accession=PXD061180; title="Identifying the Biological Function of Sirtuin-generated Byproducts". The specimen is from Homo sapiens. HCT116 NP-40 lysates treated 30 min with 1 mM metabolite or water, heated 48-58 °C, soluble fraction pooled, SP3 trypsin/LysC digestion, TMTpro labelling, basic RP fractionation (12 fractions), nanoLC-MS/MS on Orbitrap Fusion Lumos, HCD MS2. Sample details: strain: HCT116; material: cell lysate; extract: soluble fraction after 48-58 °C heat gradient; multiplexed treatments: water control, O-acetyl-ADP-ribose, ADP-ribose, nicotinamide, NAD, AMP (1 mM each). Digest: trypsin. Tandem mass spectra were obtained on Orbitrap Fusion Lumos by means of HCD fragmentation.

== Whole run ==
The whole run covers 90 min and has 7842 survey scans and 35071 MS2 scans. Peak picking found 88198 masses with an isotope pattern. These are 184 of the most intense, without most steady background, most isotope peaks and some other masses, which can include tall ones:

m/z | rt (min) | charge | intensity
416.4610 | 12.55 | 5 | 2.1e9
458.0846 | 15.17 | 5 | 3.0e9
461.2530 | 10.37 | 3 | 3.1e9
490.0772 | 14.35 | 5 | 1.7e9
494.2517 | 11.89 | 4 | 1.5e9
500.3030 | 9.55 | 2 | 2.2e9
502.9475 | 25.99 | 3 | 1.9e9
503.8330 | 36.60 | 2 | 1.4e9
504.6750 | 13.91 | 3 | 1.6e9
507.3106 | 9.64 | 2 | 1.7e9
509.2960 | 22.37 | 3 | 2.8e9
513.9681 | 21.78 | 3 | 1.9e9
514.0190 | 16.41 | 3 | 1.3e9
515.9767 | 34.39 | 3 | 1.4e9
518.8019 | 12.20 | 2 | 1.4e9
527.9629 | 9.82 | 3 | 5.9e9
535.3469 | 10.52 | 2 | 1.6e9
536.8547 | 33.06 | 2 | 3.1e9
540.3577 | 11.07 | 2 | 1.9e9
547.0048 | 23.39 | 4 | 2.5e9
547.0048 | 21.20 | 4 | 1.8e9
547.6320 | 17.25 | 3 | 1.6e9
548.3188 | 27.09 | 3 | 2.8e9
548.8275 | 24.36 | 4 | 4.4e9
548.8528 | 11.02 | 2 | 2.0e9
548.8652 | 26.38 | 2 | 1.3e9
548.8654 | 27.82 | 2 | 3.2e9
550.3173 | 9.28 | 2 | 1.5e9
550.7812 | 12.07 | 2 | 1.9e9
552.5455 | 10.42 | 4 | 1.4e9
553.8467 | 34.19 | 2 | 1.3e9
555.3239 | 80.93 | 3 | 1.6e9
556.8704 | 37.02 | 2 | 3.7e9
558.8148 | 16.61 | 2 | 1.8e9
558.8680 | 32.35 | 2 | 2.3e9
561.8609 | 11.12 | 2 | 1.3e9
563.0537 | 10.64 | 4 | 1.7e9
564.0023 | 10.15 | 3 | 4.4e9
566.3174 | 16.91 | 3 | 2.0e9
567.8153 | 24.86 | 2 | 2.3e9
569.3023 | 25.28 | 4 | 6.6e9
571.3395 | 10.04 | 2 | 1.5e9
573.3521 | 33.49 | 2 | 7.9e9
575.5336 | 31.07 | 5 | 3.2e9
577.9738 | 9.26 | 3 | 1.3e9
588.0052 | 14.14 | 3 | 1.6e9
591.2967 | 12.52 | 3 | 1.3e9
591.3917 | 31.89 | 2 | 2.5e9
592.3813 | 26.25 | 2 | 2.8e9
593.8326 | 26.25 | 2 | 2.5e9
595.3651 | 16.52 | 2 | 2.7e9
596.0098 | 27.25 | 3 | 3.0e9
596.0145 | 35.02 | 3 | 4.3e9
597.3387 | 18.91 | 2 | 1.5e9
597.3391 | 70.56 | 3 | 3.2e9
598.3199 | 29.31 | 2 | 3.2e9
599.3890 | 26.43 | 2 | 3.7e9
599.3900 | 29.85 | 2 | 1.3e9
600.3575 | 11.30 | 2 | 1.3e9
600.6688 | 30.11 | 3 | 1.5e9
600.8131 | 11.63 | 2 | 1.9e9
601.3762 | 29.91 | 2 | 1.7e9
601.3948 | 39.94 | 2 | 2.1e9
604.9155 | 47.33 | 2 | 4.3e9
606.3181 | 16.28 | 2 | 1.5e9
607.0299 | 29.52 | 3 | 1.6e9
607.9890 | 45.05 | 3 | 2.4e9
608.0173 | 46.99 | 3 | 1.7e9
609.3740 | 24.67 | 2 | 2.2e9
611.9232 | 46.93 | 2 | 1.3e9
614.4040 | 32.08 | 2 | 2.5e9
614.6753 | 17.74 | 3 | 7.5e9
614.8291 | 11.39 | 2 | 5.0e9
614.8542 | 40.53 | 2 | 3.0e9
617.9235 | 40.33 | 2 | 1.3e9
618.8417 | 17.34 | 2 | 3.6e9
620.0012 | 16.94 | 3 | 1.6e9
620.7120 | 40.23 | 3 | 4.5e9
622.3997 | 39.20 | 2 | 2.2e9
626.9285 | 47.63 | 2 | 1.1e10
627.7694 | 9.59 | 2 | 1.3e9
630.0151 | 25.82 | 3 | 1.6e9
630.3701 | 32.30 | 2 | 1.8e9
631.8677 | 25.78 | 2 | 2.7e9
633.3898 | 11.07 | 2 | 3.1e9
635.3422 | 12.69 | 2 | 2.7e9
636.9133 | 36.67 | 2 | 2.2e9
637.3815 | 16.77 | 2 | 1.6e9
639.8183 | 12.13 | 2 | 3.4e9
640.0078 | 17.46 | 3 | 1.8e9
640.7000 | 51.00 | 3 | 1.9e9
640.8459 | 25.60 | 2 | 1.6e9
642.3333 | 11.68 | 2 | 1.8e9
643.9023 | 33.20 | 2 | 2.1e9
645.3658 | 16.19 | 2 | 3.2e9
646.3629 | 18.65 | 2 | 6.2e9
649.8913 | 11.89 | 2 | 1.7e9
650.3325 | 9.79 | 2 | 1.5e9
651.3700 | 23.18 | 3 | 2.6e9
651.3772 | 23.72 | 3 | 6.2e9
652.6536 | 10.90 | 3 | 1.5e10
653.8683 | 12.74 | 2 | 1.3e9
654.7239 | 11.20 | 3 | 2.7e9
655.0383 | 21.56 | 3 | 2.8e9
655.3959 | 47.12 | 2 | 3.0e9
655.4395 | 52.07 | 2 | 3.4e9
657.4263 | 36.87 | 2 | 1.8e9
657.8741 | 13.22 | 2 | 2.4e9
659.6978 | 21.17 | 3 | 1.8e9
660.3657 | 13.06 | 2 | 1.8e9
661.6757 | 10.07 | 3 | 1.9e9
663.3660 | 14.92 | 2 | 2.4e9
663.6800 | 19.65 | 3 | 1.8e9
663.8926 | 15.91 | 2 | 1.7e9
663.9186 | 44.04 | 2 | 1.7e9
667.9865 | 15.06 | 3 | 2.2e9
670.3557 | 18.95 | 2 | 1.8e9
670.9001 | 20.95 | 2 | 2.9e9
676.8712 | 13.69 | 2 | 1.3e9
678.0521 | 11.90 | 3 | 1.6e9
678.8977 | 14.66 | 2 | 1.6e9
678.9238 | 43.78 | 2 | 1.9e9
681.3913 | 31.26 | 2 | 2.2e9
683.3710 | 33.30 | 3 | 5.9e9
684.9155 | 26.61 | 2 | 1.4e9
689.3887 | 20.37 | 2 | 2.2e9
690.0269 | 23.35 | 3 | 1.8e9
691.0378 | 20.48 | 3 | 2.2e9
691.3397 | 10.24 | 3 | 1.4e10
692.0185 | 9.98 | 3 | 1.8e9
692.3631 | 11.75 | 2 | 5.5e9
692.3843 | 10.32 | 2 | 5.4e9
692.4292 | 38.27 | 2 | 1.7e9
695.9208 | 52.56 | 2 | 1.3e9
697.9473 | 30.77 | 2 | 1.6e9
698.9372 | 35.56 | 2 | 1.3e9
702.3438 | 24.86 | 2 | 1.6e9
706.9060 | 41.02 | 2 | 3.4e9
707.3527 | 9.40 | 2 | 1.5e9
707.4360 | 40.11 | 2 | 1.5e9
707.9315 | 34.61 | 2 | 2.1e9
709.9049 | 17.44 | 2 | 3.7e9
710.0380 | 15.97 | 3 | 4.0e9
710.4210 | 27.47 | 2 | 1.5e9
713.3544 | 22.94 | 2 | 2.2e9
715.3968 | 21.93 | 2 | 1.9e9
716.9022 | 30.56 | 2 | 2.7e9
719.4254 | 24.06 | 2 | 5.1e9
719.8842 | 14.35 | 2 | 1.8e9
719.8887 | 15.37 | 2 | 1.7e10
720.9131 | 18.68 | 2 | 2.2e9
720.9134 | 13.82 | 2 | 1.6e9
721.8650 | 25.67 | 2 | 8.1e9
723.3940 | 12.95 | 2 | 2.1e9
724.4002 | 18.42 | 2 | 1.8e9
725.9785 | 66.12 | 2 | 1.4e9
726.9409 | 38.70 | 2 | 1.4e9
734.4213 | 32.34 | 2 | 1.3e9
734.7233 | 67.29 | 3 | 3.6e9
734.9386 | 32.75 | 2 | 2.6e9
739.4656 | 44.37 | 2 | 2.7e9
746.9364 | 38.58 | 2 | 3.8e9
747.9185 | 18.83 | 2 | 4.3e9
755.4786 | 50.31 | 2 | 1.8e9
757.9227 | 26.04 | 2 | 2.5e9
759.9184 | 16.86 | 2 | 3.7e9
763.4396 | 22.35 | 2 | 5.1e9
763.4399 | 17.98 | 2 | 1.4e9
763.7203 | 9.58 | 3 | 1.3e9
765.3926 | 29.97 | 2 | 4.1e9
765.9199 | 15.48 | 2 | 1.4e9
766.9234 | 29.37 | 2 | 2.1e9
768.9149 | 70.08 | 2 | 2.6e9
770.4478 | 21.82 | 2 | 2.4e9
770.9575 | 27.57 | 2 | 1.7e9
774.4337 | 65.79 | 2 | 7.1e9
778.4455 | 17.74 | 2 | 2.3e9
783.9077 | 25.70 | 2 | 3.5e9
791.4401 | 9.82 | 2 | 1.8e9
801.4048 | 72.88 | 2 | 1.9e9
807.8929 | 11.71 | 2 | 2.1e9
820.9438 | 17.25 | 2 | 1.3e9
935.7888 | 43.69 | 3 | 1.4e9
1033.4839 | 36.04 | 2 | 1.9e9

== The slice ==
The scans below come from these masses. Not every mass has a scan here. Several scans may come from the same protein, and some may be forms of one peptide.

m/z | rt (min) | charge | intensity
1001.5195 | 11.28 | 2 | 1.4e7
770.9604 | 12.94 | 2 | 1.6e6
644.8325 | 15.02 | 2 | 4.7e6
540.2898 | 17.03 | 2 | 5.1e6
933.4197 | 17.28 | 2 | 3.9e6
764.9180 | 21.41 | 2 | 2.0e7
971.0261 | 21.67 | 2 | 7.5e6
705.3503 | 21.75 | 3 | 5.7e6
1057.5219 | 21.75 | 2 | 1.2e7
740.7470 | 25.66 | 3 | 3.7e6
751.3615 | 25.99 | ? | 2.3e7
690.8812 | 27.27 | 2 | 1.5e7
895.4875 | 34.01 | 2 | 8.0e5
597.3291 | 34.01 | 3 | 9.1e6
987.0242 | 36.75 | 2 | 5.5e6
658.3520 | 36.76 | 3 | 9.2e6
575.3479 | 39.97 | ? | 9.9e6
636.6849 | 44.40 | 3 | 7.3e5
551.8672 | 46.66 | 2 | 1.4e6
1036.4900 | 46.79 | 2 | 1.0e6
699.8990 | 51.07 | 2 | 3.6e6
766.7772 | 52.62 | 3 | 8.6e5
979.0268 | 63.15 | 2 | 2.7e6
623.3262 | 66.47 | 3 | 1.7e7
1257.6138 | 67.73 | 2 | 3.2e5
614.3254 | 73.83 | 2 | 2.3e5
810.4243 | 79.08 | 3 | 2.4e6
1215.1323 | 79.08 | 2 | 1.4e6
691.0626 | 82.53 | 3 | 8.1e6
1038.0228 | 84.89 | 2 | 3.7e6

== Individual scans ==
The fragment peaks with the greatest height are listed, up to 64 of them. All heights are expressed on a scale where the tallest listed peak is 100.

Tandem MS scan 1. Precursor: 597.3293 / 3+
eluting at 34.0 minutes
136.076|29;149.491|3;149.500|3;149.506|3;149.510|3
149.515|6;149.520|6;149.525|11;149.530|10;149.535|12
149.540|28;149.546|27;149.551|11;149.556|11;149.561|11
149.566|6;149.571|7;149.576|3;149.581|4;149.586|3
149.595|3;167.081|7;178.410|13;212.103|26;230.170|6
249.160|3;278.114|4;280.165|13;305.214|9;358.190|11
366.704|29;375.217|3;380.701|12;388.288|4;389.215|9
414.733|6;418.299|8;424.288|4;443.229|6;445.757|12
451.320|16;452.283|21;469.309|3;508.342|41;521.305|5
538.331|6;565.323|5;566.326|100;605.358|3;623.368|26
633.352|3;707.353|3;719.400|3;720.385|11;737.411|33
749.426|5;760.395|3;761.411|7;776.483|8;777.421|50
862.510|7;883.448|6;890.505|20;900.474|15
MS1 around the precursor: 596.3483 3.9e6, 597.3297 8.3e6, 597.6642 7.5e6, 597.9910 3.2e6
Putative IDs:
1. [+304.2071]-FNPNLYNDGK[+304.2071] [0.99]
Matched peaks: 451.320 = y1, 508.342 = y2, 623.368 = y3, 737.411 = y4, 900.474 = y5, 452.283 = b1, 566.326 = b2, 777.421 = b4, 890.505 = b5, 605.358 = y3-H2O, 719.400 = y4-H2O, 720.385 = y4-NH3, 883.448 = y5-NH3, 760.395 = b4-NH3, 424.288 = a1, 538.331 = a2, 749.426 = a4, 862.510 = a5, 212.103 = internal NP, 278.114 = internal YN, 136.076 = imm Y, 305.214 = intact tag

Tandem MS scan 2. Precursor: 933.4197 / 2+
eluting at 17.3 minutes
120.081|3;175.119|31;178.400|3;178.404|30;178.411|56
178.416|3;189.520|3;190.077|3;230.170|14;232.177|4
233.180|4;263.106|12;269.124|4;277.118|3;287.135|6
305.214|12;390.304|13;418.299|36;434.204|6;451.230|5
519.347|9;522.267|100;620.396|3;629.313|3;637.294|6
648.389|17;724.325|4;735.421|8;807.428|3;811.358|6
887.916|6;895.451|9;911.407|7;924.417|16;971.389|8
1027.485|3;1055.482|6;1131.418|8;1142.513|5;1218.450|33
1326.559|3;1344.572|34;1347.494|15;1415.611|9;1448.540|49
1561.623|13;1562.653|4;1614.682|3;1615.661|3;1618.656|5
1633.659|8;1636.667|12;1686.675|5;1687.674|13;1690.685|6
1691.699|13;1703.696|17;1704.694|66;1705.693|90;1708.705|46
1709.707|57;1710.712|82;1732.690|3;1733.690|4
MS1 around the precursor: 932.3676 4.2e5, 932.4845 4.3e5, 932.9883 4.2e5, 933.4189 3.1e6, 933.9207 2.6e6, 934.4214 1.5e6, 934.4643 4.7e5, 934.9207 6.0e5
Putative IDs:
1. [+304.2071]-LTESC[+57.0215]C[+57.0215]SSDAFER [0.99]
Matched peaks: 175.119 = y1, 451.230 = y3, 522.267 = y4, 637.294 = y5, 724.325 = y6, 811.358 = y7, 971.389 = y8, 1131.418 = y9, 1218.450 = y10, 1347.494 = y11, 1448.540 = y12, 418.299 = b1, 519.347 = b2, 648.389 = b3, 735.421 = b4, 895.451 = b5, 1055.482 = b6, 1142.513 = b7, 1344.572 = b9, 1415.611 = b10, 287.135 = y2-NH3, 434.204 = y3-NH3, 1326.559 = b9-H2O, 390.304 = a1, 620.396 = a3, 1027.485 = a6, 924.417 = prec-H2O²⁺, 277.118 = internal FE, 120.081 = imm F, 305.214 = intact tag

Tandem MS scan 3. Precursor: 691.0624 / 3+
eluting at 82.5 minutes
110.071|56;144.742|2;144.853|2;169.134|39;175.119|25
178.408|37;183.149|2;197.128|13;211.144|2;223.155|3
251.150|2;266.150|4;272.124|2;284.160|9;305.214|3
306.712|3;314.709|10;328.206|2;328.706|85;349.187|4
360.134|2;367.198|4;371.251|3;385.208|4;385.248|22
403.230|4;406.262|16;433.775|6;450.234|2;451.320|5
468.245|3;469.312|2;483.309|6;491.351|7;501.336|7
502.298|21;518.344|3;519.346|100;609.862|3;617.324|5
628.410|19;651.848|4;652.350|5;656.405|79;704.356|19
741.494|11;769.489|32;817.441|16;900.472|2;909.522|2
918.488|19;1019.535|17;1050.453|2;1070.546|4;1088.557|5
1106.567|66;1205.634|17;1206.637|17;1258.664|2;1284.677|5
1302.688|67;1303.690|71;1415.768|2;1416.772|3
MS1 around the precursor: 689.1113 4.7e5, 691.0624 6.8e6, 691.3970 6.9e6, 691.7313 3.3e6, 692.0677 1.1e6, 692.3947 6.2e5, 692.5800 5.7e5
Putative IDs:
1. [+304.2071]-TLHLPVSTTLSDVLDR [0.99]
Matched peaks: 175.119 = y1, 403.230 = y3, 502.298 = y4, 617.324 = y5, 704.356 = y6, 817.441 = y7, 918.488 = y8, 1019.535 = y9, 1106.567 = y10, 1205.634 = y11, 1302.688 = y12, 651.848 = y12²⁺, 1415.768 = y13, 406.262 = b1, 519.346 = b2, 656.405 = b3, 328.706 = b3²⁺, 769.489 = b4, 385.248 = b4²⁺, 433.775 = b5²⁺, 483.309 = b6²⁺, 900.472 = y8-H2O, 1088.557 = y10-H2O, 1284.677 = y12-H2O, 501.336 = b2-H2O, 491.351 = a2, 628.410 = a3, 741.494 = a4, 169.134 = internal PV-CO, 183.149 = internal LP-CO, 197.128 = internal PV, 211.144 = internal LP, 223.155 = internal LH-CO, 251.150 = internal LH, 266.150 = internal PVS-H2O, 284.160 = internal PVS, 385.208 = internal PVST, 110.071 = imm H, 305.214 = intact tag, 652.350 = y12²⁺ M+1, 1206.637 = y11 M+1, 1303.690 = y12 M+1, 1416.772 = y13 M+1

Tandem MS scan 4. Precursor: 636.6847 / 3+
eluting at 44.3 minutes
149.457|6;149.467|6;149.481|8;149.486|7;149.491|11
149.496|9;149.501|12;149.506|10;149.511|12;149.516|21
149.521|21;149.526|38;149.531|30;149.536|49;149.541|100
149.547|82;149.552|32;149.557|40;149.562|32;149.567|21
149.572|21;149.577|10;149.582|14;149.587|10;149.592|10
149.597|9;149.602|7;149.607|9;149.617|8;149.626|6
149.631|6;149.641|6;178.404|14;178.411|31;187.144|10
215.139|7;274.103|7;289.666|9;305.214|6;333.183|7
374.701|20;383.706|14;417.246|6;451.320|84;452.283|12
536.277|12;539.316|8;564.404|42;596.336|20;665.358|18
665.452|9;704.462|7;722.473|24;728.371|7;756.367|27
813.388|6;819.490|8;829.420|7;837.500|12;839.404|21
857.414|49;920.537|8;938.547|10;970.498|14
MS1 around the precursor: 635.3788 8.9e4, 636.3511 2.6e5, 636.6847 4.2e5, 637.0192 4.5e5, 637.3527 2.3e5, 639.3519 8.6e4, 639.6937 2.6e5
Putative IDs:
1. [+304.2071]-FSGC[+57.0215]TLTDGTLK[+304.2071] [0.99]
Matched peaks: 451.320 = y1, 564.404 = y2, 665.452 = y3, 722.473 = y4, 837.500 = y5, 938.547 = y6, 452.283 = b1, 539.316 = b2, 596.336 = b3, 756.367 = b4, 857.414 = b5, 970.498 = b6, 704.462 = y4-H2O, 819.490 = y5-H2O, 920.537 = y6-H2O, 839.404 = b5-H2O, 728.371 = a4, 829.420 = a5, 274.103 = internal TDG, 305.214 = intact tag

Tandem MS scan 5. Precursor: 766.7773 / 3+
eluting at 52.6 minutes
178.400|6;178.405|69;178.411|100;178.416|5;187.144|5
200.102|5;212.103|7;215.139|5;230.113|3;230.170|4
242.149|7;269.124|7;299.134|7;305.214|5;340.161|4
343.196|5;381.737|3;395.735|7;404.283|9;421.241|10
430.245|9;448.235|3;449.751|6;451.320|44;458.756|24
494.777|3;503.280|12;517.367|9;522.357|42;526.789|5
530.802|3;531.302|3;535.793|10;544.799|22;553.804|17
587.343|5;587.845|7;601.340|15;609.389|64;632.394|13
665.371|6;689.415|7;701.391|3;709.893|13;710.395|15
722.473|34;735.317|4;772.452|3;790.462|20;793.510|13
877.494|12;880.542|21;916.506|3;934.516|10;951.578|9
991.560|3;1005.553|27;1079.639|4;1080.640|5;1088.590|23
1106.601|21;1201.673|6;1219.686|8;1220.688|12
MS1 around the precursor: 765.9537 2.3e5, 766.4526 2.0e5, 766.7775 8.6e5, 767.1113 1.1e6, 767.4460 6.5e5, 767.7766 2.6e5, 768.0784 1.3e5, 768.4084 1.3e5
Putative IDs:
1. [+304.2071]-VIDGTSGATLQASALSAK[+304.2071] [0.99]
Matched peaks: 451.320 = y1, 522.357 = y2, 609.389 = y3, 722.473 = y4, 793.510 = y5, 880.542 = y6, 951.578 = y7, 1079.639 = y8, 404.283 = b1, 517.367 = b2, 632.394 = b3, 689.415 = b4, 790.462 = b5, 877.494 = b6, 934.516 = b7, 1005.553 = b8, 1106.601 = b9, 1219.686 = b10, 772.452 = b5-H2O, 916.506 = b7-H2O, 1088.590 = b9-H2O, 1201.673 = b10-H2O, 187.144 = internal TL-CO, 200.102 = internal QA, 212.103 = internal GAT-H2O, 215.139 = internal TL, 230.113 = internal GAT, 242.149 = internal LQ, 343.196 = internal TLQ, 305.214 = intact tag, 1080.640 = y8 M+1

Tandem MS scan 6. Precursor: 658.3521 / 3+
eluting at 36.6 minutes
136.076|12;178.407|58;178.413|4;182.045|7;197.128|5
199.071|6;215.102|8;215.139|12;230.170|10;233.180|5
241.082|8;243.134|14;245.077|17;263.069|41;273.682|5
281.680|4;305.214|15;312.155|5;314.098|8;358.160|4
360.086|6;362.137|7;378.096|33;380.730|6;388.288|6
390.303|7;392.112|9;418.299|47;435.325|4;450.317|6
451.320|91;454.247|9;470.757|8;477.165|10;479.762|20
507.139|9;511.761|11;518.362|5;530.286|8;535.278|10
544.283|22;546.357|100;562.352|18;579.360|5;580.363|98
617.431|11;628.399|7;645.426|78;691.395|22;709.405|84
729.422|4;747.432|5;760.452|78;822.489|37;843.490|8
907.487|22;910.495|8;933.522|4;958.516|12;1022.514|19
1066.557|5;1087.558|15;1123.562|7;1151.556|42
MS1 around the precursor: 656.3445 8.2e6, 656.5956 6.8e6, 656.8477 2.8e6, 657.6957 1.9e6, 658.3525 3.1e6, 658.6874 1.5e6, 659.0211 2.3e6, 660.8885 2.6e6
Putative IDs:
1. [+304.2071]-LQVDM[+15.9949]DELEEK[+304.2071] [0.99]
Matched peaks: 451.320 = y1, 580.363 = y2, 709.405 = y3, 822.489 = y4, 1066.557 = y6, 418.299 = b1, 546.357 = b2, 645.426 = b3, 760.452 = b4, 907.487 = b5, 1022.514 = b6, 1151.556 = b7, 562.352 = y2-H2O, 281.680 = y2-H2O²⁺, 691.395 = y3-H2O, 933.522 = y5-H2O, 628.399 = b3-NH3, 843.490 = b5-CH4SO, 958.516 = b6-CH4SO, 1087.558 = b7-CH4SO, 390.303 = a1, 518.362 = a2, 617.431 = a3, 1123.562 = a7, 215.102 = internal VD, 215.139 = internal EL-CO, 243.134 = internal EL, 245.077 = internal DE, 263.069 = internal DM[+15.9949], 358.160 = internal DEL, 362.137 = internal VDM[+15.9949], 378.096 = internal DM[+15.9949]D, 392.112 = internal M[+15.9949]DE, 477.165 = internal VDM[+15.9949]D, 507.139 = internal DM[+15.9949]DE, 305.214 = intact tag

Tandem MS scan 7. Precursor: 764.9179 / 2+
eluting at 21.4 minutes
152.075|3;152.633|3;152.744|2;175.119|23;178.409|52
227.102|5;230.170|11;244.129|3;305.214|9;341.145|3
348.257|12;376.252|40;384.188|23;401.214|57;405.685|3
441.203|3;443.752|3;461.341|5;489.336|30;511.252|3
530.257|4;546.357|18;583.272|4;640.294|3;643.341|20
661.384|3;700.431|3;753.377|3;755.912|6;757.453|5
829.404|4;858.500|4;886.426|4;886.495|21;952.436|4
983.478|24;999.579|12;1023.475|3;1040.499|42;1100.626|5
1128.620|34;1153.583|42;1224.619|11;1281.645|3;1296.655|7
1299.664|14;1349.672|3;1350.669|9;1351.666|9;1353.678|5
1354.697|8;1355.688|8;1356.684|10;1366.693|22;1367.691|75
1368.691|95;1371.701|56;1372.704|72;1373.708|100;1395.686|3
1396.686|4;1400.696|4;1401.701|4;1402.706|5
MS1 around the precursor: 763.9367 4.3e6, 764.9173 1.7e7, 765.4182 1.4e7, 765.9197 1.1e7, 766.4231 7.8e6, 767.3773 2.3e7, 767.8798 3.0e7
Putative IDs:
1. [+304.2071]-ALGPGGELEPER [0.99]
Matched peaks: 175.119 = y1, 401.214 = y3, 530.257 = y4, 643.341 = y5, 829.404 = y7, 886.426 = y8, 983.478 = y9, 1040.499 = y10, 1153.583 = y11, 376.252 = b1, 489.336 = b2, 546.357 = b3, 700.431 = b5, 757.453 = b6, 886.495 = b7, 999.579 = b8, 1128.620 = b9, 384.188 = y3-NH3, 1023.475 = y10-NH3, 348.257 = a1, 461.341 = a2, 858.500 = a7, 1100.626 = a9, 755.912 = prec-H2O²⁺, 227.102 = internal EP, 341.145 = internal PGGE, 583.272 = internal PGGELE, 305.214 = intact tag

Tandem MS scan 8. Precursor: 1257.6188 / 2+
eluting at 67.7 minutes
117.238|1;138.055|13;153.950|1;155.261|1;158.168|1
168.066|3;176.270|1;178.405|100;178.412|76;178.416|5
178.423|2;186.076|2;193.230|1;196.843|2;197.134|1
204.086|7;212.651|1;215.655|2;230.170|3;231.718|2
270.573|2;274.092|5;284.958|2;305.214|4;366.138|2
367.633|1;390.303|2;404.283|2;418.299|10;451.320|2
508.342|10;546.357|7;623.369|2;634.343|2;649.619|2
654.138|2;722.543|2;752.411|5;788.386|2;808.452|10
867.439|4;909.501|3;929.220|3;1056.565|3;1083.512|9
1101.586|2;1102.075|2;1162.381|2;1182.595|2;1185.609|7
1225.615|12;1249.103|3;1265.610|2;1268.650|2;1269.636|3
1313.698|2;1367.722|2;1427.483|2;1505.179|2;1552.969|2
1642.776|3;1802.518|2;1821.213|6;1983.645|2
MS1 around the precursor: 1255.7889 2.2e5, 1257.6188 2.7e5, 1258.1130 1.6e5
Putative IDs:
1. [+304.2071]-LQFDTFEM[+15.9949]VSEDEDGK[+304.2071] [0.99]
Matched peaks: 451.320 = y1, 508.342 = y2, 623.369 = y3, 752.411 = y4, 867.439 = y5, 1083.512 = y7, 418.299 = b1, 546.357 = b2, 808.452 = b4, 909.501 = b5, 1056.565 = b6, 1185.609 = b7, 1642.776 = y12-CH4SO, 1268.650 = b8-CH4SO, 1367.722 = b9-CH4SO, 390.303 = a1, 1225.615 = prec-CH4SO²⁺, 1249.103 = prec-NH3²⁺, 305.214 = intact tag

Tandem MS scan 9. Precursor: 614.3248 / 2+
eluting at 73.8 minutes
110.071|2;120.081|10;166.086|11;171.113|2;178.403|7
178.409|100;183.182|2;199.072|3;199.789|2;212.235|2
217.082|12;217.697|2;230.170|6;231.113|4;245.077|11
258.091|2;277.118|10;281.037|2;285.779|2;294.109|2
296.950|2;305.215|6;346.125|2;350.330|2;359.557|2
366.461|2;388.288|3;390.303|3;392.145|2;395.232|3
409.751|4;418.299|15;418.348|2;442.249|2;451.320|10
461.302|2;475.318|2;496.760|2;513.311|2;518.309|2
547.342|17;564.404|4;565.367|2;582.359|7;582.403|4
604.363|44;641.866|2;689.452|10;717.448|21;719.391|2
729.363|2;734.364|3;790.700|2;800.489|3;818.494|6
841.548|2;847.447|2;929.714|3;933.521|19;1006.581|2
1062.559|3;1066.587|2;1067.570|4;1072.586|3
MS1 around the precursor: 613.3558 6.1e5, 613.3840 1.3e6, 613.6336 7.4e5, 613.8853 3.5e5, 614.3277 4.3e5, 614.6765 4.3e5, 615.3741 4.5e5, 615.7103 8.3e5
Putative IDs:
1. [+304.2071]-LEGLTDEF [0.99]
Matched peaks: 166.086 = y1, 418.299 = b1, 547.342 = b2, 604.363 = b3, 717.448 = b4, 818.494 = b5, 933.521 = b6, 1062.559 = b7, 277.118 = y2-H2O, 392.145 = y3-H2O, 800.489 = b5-H2O, 390.303 = a1, 689.452 = a4, 346.125 = internal TDE, 120.081 = imm F, 305.215 = intact tag

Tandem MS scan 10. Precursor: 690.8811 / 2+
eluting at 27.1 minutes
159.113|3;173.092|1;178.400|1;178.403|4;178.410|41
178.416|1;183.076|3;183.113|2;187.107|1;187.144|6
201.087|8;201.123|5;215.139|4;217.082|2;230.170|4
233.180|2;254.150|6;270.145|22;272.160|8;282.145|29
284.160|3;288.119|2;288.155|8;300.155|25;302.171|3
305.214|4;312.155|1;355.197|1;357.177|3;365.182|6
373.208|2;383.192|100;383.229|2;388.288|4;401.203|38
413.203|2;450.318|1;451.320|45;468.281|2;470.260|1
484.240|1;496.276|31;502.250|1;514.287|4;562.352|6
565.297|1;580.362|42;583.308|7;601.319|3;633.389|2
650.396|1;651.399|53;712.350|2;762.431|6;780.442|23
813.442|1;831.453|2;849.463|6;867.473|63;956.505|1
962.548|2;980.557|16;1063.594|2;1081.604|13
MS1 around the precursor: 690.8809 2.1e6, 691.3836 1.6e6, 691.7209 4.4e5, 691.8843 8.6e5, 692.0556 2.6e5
Putative IDs:
1. [+42.0106]-ASVTLSEAEK[+304.2071] [0.99]
Matched peaks: 451.320 = y1, 580.362 = y2, 651.399 = y3, 780.442 = y4, 867.473 = y5, 980.557 = y6, 1081.604 = y7, 201.087 = b2, 300.155 = b3, 401.203 = b4, 514.287 = b5, 601.319 = b6, 562.352 = y2-H2O, 633.389 = y3-H2O, 762.431 = y4-H2O, 849.463 = y5-H2O, 962.548 = y6-H2O, 1063.594 = y7-H2O, 183.076 = b2-H2O, 282.145 = b3-H2O, 383.192 = b4-H2O, 496.276 = b5-H2O, 583.308 = b6-H2O, 712.350 = b7-H2O, 173.092 = a2, 272.160 = a3, 373.208 = a4, 159.113 = internal SV-CO, 183.113 = internal VT-H2O, 187.107 = internal SV, 187.144 = internal TL-CO, 201.123 = internal VT, 215.139 = internal TL, 217.082 = internal SE, 270.145 = internal SVT-H2O, 284.160 = internal TLS-H2O, 288.119 = internal SEA, 288.155 = internal SVT, 302.171 = internal TLS, 305.214 = intact tag

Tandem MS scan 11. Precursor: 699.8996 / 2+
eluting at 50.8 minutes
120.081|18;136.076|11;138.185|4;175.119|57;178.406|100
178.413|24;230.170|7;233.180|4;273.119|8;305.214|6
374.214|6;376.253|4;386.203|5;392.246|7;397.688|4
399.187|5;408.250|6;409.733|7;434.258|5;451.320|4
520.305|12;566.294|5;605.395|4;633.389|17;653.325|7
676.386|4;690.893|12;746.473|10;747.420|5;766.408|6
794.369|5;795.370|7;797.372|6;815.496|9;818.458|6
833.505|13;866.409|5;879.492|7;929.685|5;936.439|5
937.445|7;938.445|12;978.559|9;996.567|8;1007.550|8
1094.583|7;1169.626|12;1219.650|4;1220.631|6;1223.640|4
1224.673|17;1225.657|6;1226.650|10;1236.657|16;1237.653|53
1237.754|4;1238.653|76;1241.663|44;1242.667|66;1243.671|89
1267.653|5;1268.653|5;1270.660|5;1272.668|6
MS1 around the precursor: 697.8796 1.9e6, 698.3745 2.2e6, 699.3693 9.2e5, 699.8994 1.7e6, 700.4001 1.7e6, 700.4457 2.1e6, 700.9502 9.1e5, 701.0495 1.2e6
Putative IDs:
1. [+304.2071]-SQLLSYIDR [0.99]
Matched peaks: 175.119 = y1, 566.294 = y4, 653.325 = y5, 766.408 = y6, 879.492 = y7, 1007.550 = y8, 392.246 = b1, 520.305 = b2, 633.389 = b3, 746.473 = b4, 833.505 = b5, 996.567 = b6, 1224.673 = b8, 273.119 = y2-NH3, 386.203 = y3-NH3, 815.496 = b5-H2O, 978.559 = b6-H2O, 605.395 = a3, 690.893 = prec-H2O²⁺, 136.076 = imm Y, 305.214 = intact tag

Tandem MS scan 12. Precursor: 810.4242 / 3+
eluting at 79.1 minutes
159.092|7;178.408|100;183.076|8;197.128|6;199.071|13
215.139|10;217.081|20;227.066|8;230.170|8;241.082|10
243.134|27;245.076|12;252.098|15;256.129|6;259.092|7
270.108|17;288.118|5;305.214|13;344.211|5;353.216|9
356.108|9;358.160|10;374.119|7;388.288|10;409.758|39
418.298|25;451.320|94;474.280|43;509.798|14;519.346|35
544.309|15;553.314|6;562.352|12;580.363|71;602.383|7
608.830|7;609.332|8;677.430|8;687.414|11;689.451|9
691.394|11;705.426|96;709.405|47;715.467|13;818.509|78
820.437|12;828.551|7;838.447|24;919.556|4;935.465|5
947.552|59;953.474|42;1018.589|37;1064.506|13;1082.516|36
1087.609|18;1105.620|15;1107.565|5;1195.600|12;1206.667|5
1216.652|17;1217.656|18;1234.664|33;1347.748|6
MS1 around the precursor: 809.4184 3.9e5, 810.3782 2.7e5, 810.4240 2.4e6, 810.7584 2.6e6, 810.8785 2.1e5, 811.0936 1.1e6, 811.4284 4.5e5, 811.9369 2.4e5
Putative IDs:
1. [+304.2071]-LTWLEASEIEDEEEK[+304.2071] [0.99]
Matched peaks: 451.320 = y1, 580.363 = y2, 709.405 = y3, 838.447 = y4, 953.474 = y5, 1082.516 = y6, 1195.600 = y7, 418.298 = b1, 519.346 = b2, 705.426 = b3, 818.509 = b4, 947.552 = b5, 1018.589 = b6, 1105.620 = b7, 1234.664 = b8, 1347.748 = b9, 562.352 = y2-H2O, 691.394 = y3-H2O, 820.437 = y4-H2O, 935.465 = y5-H2O, 1064.506 = y6-H2O, 687.414 = b3-H2O, 1087.609 = b7-H2O, 1216.652 = b8-H2O, 677.430 = a3, 919.556 = a5, 1206.667 = a8, 199.071 = internal SE-H2O, 215.139 = internal LE-CO, 217.081 = internal SE, 227.066 = internal ED-H2O, 241.082 = internal EE-H2O, 243.134 = internal LE, 245.076 = internal ED, 259.092 = internal EE, 270.108 = internal EAS-H2O, 288.118 = internal EAS, 356.108 = internal EDE-H2O, 358.160 = internal IED, 374.119 = internal EDE, 159.092 = imm W, 305.214 = intact tag, 1217.656 = b8-H2O M+1

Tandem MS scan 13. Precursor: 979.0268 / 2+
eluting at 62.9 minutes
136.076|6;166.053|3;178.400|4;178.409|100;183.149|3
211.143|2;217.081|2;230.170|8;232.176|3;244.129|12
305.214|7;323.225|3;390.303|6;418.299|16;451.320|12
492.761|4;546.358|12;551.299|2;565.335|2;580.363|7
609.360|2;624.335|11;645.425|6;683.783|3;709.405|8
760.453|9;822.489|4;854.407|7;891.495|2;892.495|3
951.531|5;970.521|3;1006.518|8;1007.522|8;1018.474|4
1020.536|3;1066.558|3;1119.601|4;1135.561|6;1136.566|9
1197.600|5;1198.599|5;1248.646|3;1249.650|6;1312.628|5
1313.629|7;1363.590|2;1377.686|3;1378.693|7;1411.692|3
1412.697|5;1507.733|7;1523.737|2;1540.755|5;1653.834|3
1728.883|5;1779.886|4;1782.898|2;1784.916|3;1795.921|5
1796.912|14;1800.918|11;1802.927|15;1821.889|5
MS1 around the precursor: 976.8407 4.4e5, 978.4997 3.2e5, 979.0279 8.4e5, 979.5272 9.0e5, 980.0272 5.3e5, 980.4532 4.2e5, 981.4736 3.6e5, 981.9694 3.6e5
Relative to scan 6, this peptide measures about 16.00 Da lighter. The peaks in common include that scan's b2, b3, b4, y1, y2, y3, y4 and y6. Shifted by that mass: that scan's b5 to 891.495, b6 to 1006.518, b7 to 1135.561.
Putative IDs:
1. [+304.2071]-LQVDMDELEEK[+304.2071] [0.99]
Matched peaks: 451.320 = y1, 580.363 = y2, 709.405 = y3, 822.489 = y4, 951.531 = y5, 1066.558 = y6, 1197.600 = y7, 1312.628 = y8, 1411.692 = y9, 418.299 = b1, 546.358 = b2, 645.425 = b3, 760.453 = b4, 891.495 = b5, 1006.518 = b6, 1135.561 = b7, 1248.646 = b8, 1377.686 = b9, 390.303 = a1, 970.521 = prec-NH3²⁺, 305.214 = intact tag, 1007.522 = b6 M+1, 1136.566 = b7 M+1, 1198.599 = y7 M+1, 1313.629 = y8 M+1, 1412.697 = y9 M+1

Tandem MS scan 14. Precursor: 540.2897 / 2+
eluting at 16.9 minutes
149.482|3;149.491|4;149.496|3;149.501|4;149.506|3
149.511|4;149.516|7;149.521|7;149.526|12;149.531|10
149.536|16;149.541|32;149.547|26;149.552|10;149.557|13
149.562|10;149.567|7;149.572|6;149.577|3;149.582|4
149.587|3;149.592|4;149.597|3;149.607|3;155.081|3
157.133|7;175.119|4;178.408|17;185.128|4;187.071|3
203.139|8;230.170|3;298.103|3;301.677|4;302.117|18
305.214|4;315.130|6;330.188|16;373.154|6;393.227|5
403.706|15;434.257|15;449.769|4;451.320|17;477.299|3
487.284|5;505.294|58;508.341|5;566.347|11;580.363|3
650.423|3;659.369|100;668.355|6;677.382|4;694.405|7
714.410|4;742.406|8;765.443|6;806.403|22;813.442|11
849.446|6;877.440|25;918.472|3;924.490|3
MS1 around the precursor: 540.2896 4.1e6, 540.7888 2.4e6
Putative IDs:
1. [+304.2071]-EAPGM[+15.9949]ALA [0.98]
Matched peaks: 203.139 = y2, 434.257 = b1, 505.294 = b2, 659.369 = b4, 806.403 = b5, 877.440 = b6, 185.128 = y2-H2O, 487.284 = b2-H2O, 742.406 = b5-CH4SO, 813.442 = b6-CH4SO, 477.299 = a2, 849.446 = a6, 302.117 = internal PGM[+15.9949], 373.154 = internal APGM[+15.9949], 305.214 = intact tag

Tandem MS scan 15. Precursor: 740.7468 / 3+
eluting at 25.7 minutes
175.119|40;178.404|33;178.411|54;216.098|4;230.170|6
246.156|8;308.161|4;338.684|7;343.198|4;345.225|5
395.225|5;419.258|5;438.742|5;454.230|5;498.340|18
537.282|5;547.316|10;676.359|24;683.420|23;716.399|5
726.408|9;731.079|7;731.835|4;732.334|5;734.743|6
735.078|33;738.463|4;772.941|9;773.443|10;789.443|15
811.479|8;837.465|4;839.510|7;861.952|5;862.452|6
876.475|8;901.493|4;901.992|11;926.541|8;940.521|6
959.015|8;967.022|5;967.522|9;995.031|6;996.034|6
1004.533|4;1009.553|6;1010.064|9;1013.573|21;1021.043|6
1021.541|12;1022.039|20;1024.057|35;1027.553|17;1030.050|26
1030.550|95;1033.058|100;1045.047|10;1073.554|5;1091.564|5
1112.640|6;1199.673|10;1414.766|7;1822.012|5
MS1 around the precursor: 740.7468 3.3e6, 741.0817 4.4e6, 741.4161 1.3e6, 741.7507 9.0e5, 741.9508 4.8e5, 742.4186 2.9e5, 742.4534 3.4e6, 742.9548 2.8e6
Putative IDs:
1. [+304.2071]-NQELSQSVSSTTRPLLR [0.99]
Matched peaks: 175.119 = y1, 498.340 = y4, 716.399 = y13²⁺, 772.941 = y14²⁺, 837.465 = y15²⁺, 901.493 = y16²⁺, 419.258 = b1, 547.316 = b2, 676.359 = b3, 789.443 = b4, 876.475 = b5, 1004.533 = b6, 1091.564 = b7, 861.952 = b13²⁺, 967.022 = b15²⁺, 738.463 = y6-NH3, 839.510 = y7-NH3, 926.541 = y8-NH3, 1013.573 = y9-NH3, 1112.640 = y10-NH3, 1199.673 = y11-NH3, 1414.766 = y13-NH3, 1073.554 = b7-H2O, 734.743 = prec-H2O³⁺, 735.078 = prec-NH3³⁺, 773.443 = y14²⁺ M+1, 862.452 = b13²⁺ M+1, 967.522 = b15²⁺ M+1

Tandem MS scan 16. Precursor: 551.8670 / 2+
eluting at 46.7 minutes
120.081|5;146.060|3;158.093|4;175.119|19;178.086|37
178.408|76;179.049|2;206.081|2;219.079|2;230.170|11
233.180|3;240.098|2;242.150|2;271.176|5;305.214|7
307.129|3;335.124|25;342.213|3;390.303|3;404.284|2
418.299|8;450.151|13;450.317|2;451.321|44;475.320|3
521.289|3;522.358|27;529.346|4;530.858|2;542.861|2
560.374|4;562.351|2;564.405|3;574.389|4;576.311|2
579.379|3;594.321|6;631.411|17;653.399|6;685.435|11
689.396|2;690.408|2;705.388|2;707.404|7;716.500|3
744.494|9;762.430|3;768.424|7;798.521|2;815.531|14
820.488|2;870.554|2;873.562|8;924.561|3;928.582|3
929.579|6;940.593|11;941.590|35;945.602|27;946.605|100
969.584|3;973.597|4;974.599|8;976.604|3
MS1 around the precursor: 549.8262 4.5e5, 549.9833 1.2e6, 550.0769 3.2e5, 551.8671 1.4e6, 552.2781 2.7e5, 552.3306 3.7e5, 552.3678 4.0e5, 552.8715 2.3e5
Putative IDs:
1. [+304.2071]-LGVGIALR [0.99]
Matched peaks: 175.119 = y1, 529.346 = y5, 685.435 = y7, 418.299 = b1, 475.320 = b2, 574.389 = b3, 631.411 = b4, 744.494 = b5, 815.531 = b6, 158.093 = y1-NH3, 271.176 = y2-NH3, 342.213 = y3-NH3, 390.303 = a1, 716.500 = a5, 542.861 = prec-H2O²⁺, 305.214 = intact tag

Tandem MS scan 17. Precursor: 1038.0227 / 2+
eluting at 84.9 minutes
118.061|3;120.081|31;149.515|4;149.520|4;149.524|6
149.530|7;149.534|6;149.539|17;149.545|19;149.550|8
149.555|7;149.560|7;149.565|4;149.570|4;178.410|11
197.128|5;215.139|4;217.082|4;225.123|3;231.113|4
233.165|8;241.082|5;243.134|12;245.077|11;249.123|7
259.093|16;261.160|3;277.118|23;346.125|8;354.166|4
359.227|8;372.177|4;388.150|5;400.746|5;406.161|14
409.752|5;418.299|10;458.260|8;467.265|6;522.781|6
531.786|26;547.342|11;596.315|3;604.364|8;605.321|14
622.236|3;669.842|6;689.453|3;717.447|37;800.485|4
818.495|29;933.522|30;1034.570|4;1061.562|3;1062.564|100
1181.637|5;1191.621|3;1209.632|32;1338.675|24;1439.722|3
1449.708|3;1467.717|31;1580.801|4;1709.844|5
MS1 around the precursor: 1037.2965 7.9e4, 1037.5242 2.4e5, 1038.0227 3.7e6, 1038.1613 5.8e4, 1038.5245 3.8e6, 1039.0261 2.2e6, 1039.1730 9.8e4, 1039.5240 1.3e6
Relative to scan 9, this peptide measures about 847.40 Da heavier. The peaks in common include that scan's b1, b2, b3, b4, b5, b6 and b7.
Putative IDs:
1. [+304.2071]-LEGLTDEFEELEFLS [0.99]
Matched peaks: 418.299 = b1, 547.342 = b2, 604.364 = b3, 717.447 = b4, 818.495 = b5, 933.522 = b6, 1062.564 = b7, 1209.632 = b8, 1338.675 = b9, 1467.717 = b10, 1580.801 = b11, 1709.844 = b12, 800.485 = b5-H2O, 1191.621 = b8-H2O, 1449.708 = b10-H2O, 689.453 = a4, 1034.570 = a7, 1181.637 = a8, 1439.722 = a10, 197.128 = internal LT-H2O, 215.139 = internal LT, 217.082 = internal TD, 225.123 = internal EL-H2O, 233.165 = internal FL-CO, 241.082 = internal EE-H2O, 243.134 = internal EL, 245.077 = internal DE, 249.123 = internal EF-CO, 259.093 = internal EE, 261.160 = internal FL, 277.118 = internal EF, 346.125 = internal TDE, 354.166 = internal EEL-H2O, 372.177 = internal EEL, 388.150 = internal EFE-H2O, 406.161 = internal EFE, 120.081 = imm F

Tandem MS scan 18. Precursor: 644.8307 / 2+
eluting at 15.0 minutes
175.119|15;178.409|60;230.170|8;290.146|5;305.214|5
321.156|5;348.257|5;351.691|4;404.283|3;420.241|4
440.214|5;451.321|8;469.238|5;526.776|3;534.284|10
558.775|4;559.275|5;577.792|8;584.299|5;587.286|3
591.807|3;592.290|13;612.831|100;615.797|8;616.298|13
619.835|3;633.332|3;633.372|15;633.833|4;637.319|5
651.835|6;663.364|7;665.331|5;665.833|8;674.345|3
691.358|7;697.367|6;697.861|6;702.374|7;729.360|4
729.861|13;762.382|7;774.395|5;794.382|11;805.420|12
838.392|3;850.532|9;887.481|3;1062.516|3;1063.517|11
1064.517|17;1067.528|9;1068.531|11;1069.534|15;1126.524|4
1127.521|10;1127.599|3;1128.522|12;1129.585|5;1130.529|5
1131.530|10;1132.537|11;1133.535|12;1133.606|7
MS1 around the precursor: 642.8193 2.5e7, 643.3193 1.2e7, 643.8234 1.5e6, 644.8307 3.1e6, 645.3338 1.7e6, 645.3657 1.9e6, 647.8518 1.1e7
Putative IDs:
1. [+304.2071]-DGDVM[+15.9949]LYR [0.90]
Matched peaks: 175.119 = y1, 697.367 = y5, 420.241 = b1, 592.290 = b3, 691.358 = b4, 838.392 = b5, 321.156 = y2-NH3, 633.372 = y5-CH4SO, 794.382 = y6-H2O, 805.420 = y7-CH4SO, 774.395 = b5-CH4SO, 887.481 = b6-CH4SO, 663.364 = a4, 612.831 = prec-CH4SO²⁺, 305.214 = intact tag

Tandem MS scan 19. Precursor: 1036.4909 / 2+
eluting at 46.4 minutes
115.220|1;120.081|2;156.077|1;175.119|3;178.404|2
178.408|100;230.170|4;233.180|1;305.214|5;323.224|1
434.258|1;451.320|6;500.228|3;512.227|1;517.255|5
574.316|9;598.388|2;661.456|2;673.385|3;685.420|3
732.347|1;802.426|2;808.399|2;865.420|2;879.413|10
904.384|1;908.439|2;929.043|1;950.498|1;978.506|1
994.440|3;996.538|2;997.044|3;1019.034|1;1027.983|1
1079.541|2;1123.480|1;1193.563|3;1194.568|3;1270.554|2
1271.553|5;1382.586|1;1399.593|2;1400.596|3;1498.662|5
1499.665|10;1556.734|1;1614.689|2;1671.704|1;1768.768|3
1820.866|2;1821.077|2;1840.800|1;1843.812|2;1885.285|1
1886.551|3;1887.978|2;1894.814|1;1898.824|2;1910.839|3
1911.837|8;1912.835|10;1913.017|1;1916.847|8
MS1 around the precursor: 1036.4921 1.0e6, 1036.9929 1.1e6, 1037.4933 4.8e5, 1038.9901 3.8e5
Putative IDs:
1. [+304.2071]-PGDVEFEDFSQPMNR [0.99]
Matched peaks: 175.119 = y1, 517.255 = y4, 732.347 = y6, 879.413 = y7, 994.440 = y8, 1123.480 = y9, 1270.554 = y10, 1399.593 = y11, 1498.662 = y12, 574.316 = b3, 673.385 = b4, 802.426 = b5, 1193.563 = b8, 500.228 = y4-NH3, 1027.983 = prec-NH3²⁺, 120.081 = imm F, 305.214 = intact tag, 1194.568 = b8 M+1

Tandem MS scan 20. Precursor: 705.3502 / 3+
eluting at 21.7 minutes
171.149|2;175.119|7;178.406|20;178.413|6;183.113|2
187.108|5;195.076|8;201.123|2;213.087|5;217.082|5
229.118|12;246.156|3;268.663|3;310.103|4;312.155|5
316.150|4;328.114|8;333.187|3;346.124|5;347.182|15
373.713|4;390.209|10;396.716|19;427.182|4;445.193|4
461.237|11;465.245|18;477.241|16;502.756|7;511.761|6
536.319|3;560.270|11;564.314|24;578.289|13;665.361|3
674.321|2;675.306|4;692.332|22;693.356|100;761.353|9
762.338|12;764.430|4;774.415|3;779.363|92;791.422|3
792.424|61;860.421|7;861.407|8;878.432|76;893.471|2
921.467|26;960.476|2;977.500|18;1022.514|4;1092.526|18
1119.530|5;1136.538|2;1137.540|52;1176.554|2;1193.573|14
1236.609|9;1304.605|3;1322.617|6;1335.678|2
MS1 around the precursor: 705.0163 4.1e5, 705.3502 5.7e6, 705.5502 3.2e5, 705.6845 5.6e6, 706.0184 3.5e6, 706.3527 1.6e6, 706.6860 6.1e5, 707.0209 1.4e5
Putative IDs:
1. [+304.2071]-C[+57.0215]VEVETDVVSNTSGSAR [0.99]
Matched peaks: 175.119 = y1, 246.156 = y2, 333.187 = y3, 390.209 = y4, 477.241 = y5, 578.289 = y6, 692.332 = y7, 779.363 = y8, 878.432 = y9, 977.500 = y10, 1092.526 = y11, 1193.573 = y12, 1322.617 = y13, 465.245 = b1, 564.314 = b2, 693.356 = b3, 792.424 = b4, 921.467 = b5, 1022.514 = b6, 1137.540 = b7, 1236.609 = b8, 1335.678 = b9, 674.321 = y7-H2O, 675.306 = y7-NH3, 761.353 = y8-H2O, 762.338 = y8-NH3, 860.421 = y9-H2O, 861.407 = y9-NH3, 960.476 = y10-NH3, 1176.554 = y12-NH3, 1304.605 = y13-H2O, 774.415 = b4-H2O, 1119.530 = b7-H2O, 536.319 = a2, 665.361 = a3, 764.430 = a4, 893.471 = a5, 187.108 = internal VS, 201.123 = internal VE-CO, 217.082 = internal TD, 229.118 = internal VE, 316.150 = internal TDV, 328.114 = internal ETD-H2O, 346.124 = internal ETD, 445.193 = internal VETD

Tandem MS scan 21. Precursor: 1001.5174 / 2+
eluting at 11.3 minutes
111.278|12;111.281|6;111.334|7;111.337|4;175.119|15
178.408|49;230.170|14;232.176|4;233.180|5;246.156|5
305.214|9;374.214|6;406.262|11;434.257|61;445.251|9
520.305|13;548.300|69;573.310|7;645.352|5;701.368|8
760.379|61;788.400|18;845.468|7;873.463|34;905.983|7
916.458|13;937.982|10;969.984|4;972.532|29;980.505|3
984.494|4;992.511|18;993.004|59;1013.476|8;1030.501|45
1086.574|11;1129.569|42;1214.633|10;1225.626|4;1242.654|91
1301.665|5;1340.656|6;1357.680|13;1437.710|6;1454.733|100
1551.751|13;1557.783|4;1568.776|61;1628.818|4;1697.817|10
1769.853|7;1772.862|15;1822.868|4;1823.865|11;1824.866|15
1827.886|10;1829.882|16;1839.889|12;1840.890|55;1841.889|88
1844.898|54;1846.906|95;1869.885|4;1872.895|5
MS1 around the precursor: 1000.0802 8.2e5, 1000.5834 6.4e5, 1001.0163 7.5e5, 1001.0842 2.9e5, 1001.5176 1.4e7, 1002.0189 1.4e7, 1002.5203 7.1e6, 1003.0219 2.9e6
Putative IDs:
1. [+304.2071]-ENPDIVNQSQQAQAR [0.99]
Matched peaks: 175.119 = y1, 246.156 = y2, 374.214 = y3, 445.251 = y4, 573.310 = y5, 701.368 = y6, 788.400 = y7, 916.458 = y8, 1030.501 = y9, 1129.569 = y10, 1242.654 = y11, 1357.680 = y12, 1454.733 = y13, 1568.776 = y14, 434.257 = b1, 548.300 = b2, 645.352 = b3, 760.379 = b4, 873.463 = b5, 972.532 = b6, 1086.574 = b7, 1214.633 = b8, 1301.665 = b9, 1557.783 = b11, 1628.818 = b12, 1013.476 = y9-NH3, 1225.626 = y11-NH3, 1340.656 = y12-NH3, 1437.710 = y13-NH3, 1551.751 = y14-NH3, 406.262 = a1, 520.305 = a2, 845.468 = a5, 992.511 = prec-H2O²⁺, 993.004 = prec-NH3²⁺, 305.214 = intact tag

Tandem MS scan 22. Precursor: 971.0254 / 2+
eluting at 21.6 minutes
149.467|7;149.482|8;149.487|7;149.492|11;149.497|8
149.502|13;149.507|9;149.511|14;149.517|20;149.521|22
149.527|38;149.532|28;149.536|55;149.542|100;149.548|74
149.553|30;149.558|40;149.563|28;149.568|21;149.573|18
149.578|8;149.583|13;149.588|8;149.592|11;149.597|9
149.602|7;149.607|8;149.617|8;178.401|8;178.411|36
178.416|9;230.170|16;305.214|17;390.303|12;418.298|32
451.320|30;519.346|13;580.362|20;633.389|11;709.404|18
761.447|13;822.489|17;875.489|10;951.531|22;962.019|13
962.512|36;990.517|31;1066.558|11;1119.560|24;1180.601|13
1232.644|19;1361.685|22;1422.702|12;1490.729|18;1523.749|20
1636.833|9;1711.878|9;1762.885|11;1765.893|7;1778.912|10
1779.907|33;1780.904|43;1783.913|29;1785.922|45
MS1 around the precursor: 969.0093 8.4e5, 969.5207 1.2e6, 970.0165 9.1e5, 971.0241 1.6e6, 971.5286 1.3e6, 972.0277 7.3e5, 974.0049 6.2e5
Putative IDs:
1. [+304.2071]-LTNQNDELEEK[+304.2071] [0.99]
Matched peaks: 451.320 = y1, 580.362 = y2, 709.404 = y3, 822.489 = y4, 951.531 = y5, 1066.558 = y6, 1180.601 = y7, 1422.702 = y9, 1523.749 = y10, 418.298 = b1, 519.346 = b2, 633.389 = b3, 761.447 = b4, 875.489 = b5, 990.517 = b6, 1119.560 = b7, 1232.644 = b8, 1361.685 = b9, 1490.729 = b10, 390.303 = a1, 962.019 = prec-H2O²⁺, 962.512 = prec-NH3²⁺, 305.214 = intact tag

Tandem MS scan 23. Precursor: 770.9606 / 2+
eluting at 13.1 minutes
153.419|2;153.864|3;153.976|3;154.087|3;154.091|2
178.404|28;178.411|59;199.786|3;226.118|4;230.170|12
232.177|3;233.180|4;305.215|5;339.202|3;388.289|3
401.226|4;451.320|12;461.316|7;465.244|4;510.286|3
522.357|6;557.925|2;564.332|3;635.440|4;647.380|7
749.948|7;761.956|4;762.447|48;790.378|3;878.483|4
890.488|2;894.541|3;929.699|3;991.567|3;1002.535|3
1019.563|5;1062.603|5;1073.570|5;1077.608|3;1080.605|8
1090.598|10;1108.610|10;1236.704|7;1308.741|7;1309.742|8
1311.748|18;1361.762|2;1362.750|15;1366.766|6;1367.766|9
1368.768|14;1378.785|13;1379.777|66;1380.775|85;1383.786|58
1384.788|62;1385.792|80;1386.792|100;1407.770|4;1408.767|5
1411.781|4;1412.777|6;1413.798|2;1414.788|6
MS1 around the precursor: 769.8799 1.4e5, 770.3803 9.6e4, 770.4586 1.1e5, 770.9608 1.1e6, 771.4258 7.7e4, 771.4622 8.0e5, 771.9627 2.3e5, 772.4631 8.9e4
Putative IDs:
1. [+304.2071]-RGEC[+57.0215]VLAK[+304.2071] [0.90]
Matched peaks: 451.320 = y1, 522.357 = y2, 635.440 = y3, 894.541 = y5, 1080.605 = y7, 461.316 = b1, 647.380 = b3, 1019.563 = b6, 510.286 = b6²⁺, 1090.598 = b7, 1062.603 = y7-H2O, 790.378 = b4-NH3, 1002.535 = b6-NH3, 1073.570 = b7-NH3, 991.567 = a6, 761.956 = prec-H2O²⁺, 762.447 = prec-NH3²⁺, 305.215 = intact tag

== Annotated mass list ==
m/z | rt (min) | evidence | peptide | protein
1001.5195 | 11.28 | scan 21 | [+304.2071]-ENPDIVNQSQQAQAR | ARIH2
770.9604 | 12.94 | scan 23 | [+304.2071]-RGEC[+57.0215]VLAK[+304.2071] | GPHN
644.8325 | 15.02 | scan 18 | [+304.2071]-DGDVM[+15.9949]LYR | WDR6
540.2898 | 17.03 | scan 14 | [+304.2071]-EAPGM[+15.9949]ALA | GPHN
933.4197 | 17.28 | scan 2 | [+304.2071]-LTESC[+57.0215]C[+57.0215]SSDAFER | TMF1
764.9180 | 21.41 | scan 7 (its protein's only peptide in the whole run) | [+304.2071]-ALGPGGELEPER | VMA12 (rests on one peptide)
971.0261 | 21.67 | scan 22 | [+304.2071]-LTNQNDELEEK[+304.2071] | TMF1
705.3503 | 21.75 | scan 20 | [+304.2071]-C[+57.0215]VEVETDVVSNTSGSAR | EXOSC7
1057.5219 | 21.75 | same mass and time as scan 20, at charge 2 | [+304.2071]-C[+57.0215]VEVETDVVSNTSGSAR | EXOSC7
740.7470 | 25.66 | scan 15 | [+304.2071]-NQELSQSVSSTTRPLLR | TMF1
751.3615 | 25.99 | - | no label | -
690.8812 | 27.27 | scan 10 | [+42.0106]-ASVTLSEAEK[+304.2071] | EXOSC7
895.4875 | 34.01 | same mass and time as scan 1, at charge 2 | [+304.2071]-FNPNLYNDGK[+304.2071] | BIRC6
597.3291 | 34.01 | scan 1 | [+304.2071]-FNPNLYNDGK[+304.2071] | BIRC6
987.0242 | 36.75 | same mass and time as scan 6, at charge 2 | [+304.2071]-LQVDM[+15.9949]DELEEK[+304.2071] | TMF1
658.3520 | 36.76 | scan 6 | [+304.2071]-LQVDM[+15.9949]DELEEK[+304.2071] | TMF1
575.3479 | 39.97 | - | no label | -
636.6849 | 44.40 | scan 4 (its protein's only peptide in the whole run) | [+304.2071]-FSGC[+57.0215]TLTDGTLK[+304.2071] | VPS53 (rests on one peptide)
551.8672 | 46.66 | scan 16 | [+304.2071]-LGVGIALR | FABP5
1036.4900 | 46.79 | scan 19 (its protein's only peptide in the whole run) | [+304.2071]-PGDVEFEDFSQPMNR | TRIP10 (rests on one peptide)
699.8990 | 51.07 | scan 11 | [+304.2071]-SQLLSYIDR | MCM7
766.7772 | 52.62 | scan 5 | [+304.2071]-VIDGTSGATLQASALSAK[+304.2071] | BIRC6
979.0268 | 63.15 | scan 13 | [+304.2071]-LQVDMDELEEK[+304.2071] | TMF1
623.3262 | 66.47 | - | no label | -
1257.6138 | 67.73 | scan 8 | [+304.2071]-LQFDTFEM[+15.9949]VSEDEDGK[+304.2071] | BIRC6
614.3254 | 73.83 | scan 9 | [+304.2071]-LEGLTDEF | ANP32A (or a close relative)
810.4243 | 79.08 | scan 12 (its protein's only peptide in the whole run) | [+304.2071]-LTWLEASEIEDEEEK[+304.2071] | ARAP1 (rests on one peptide)
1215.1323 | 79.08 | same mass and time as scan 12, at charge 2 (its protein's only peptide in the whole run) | [+304.2071]-LTWLEASEIEDEEEK[+304.2071] | ARAP1 (rests on one peptide)
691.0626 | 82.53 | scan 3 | [+304.2071]-TLHLPVSTTLSDVLDR | BIRC6
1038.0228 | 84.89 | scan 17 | [+304.2071]-LEGLTDEFEELEFLS | ANP32A

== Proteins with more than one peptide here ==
- Scans 1, 3, 5 and 8: 4 peptides of Dual E2 ubiquitin-conjugating enzyme/E3 ubiquitin-protein ligase BIRC6 (BIRC6, Q9NR09). These scans cover residues 93-110, 3857-3872, 4535-4550 and 4655-4664 of its 4857 residues.
- Scans 2, 6, 13, 15 and 22: 4 peptides of TATA element modulatory factor (TMF1, P82094). These scans cover residues 313-325, 642-652, 757-773 and 1024-1034 of its 1093 residues.
- Scans 9 and 17: 2 peptides of Acidic leucine-rich nuclear phosphoprotein 32 family member A (ANP32A, P39687). These scans cover residues 34-48 of its 249 residues. 1 of the peptides could also come from a close relative.
- Scans 10 and 20: 2 peptides of Exosome complex component RRP42 (EXOSC7, Q15024). These scans cover residues 2-11 and 34-50 of its 291 residues.
- Scans 14 and 23: 2 peptides of Gephyrin (GPHN, Q9NQX3). These scans cover residues 107-114 and 466-473 of its 736 residues.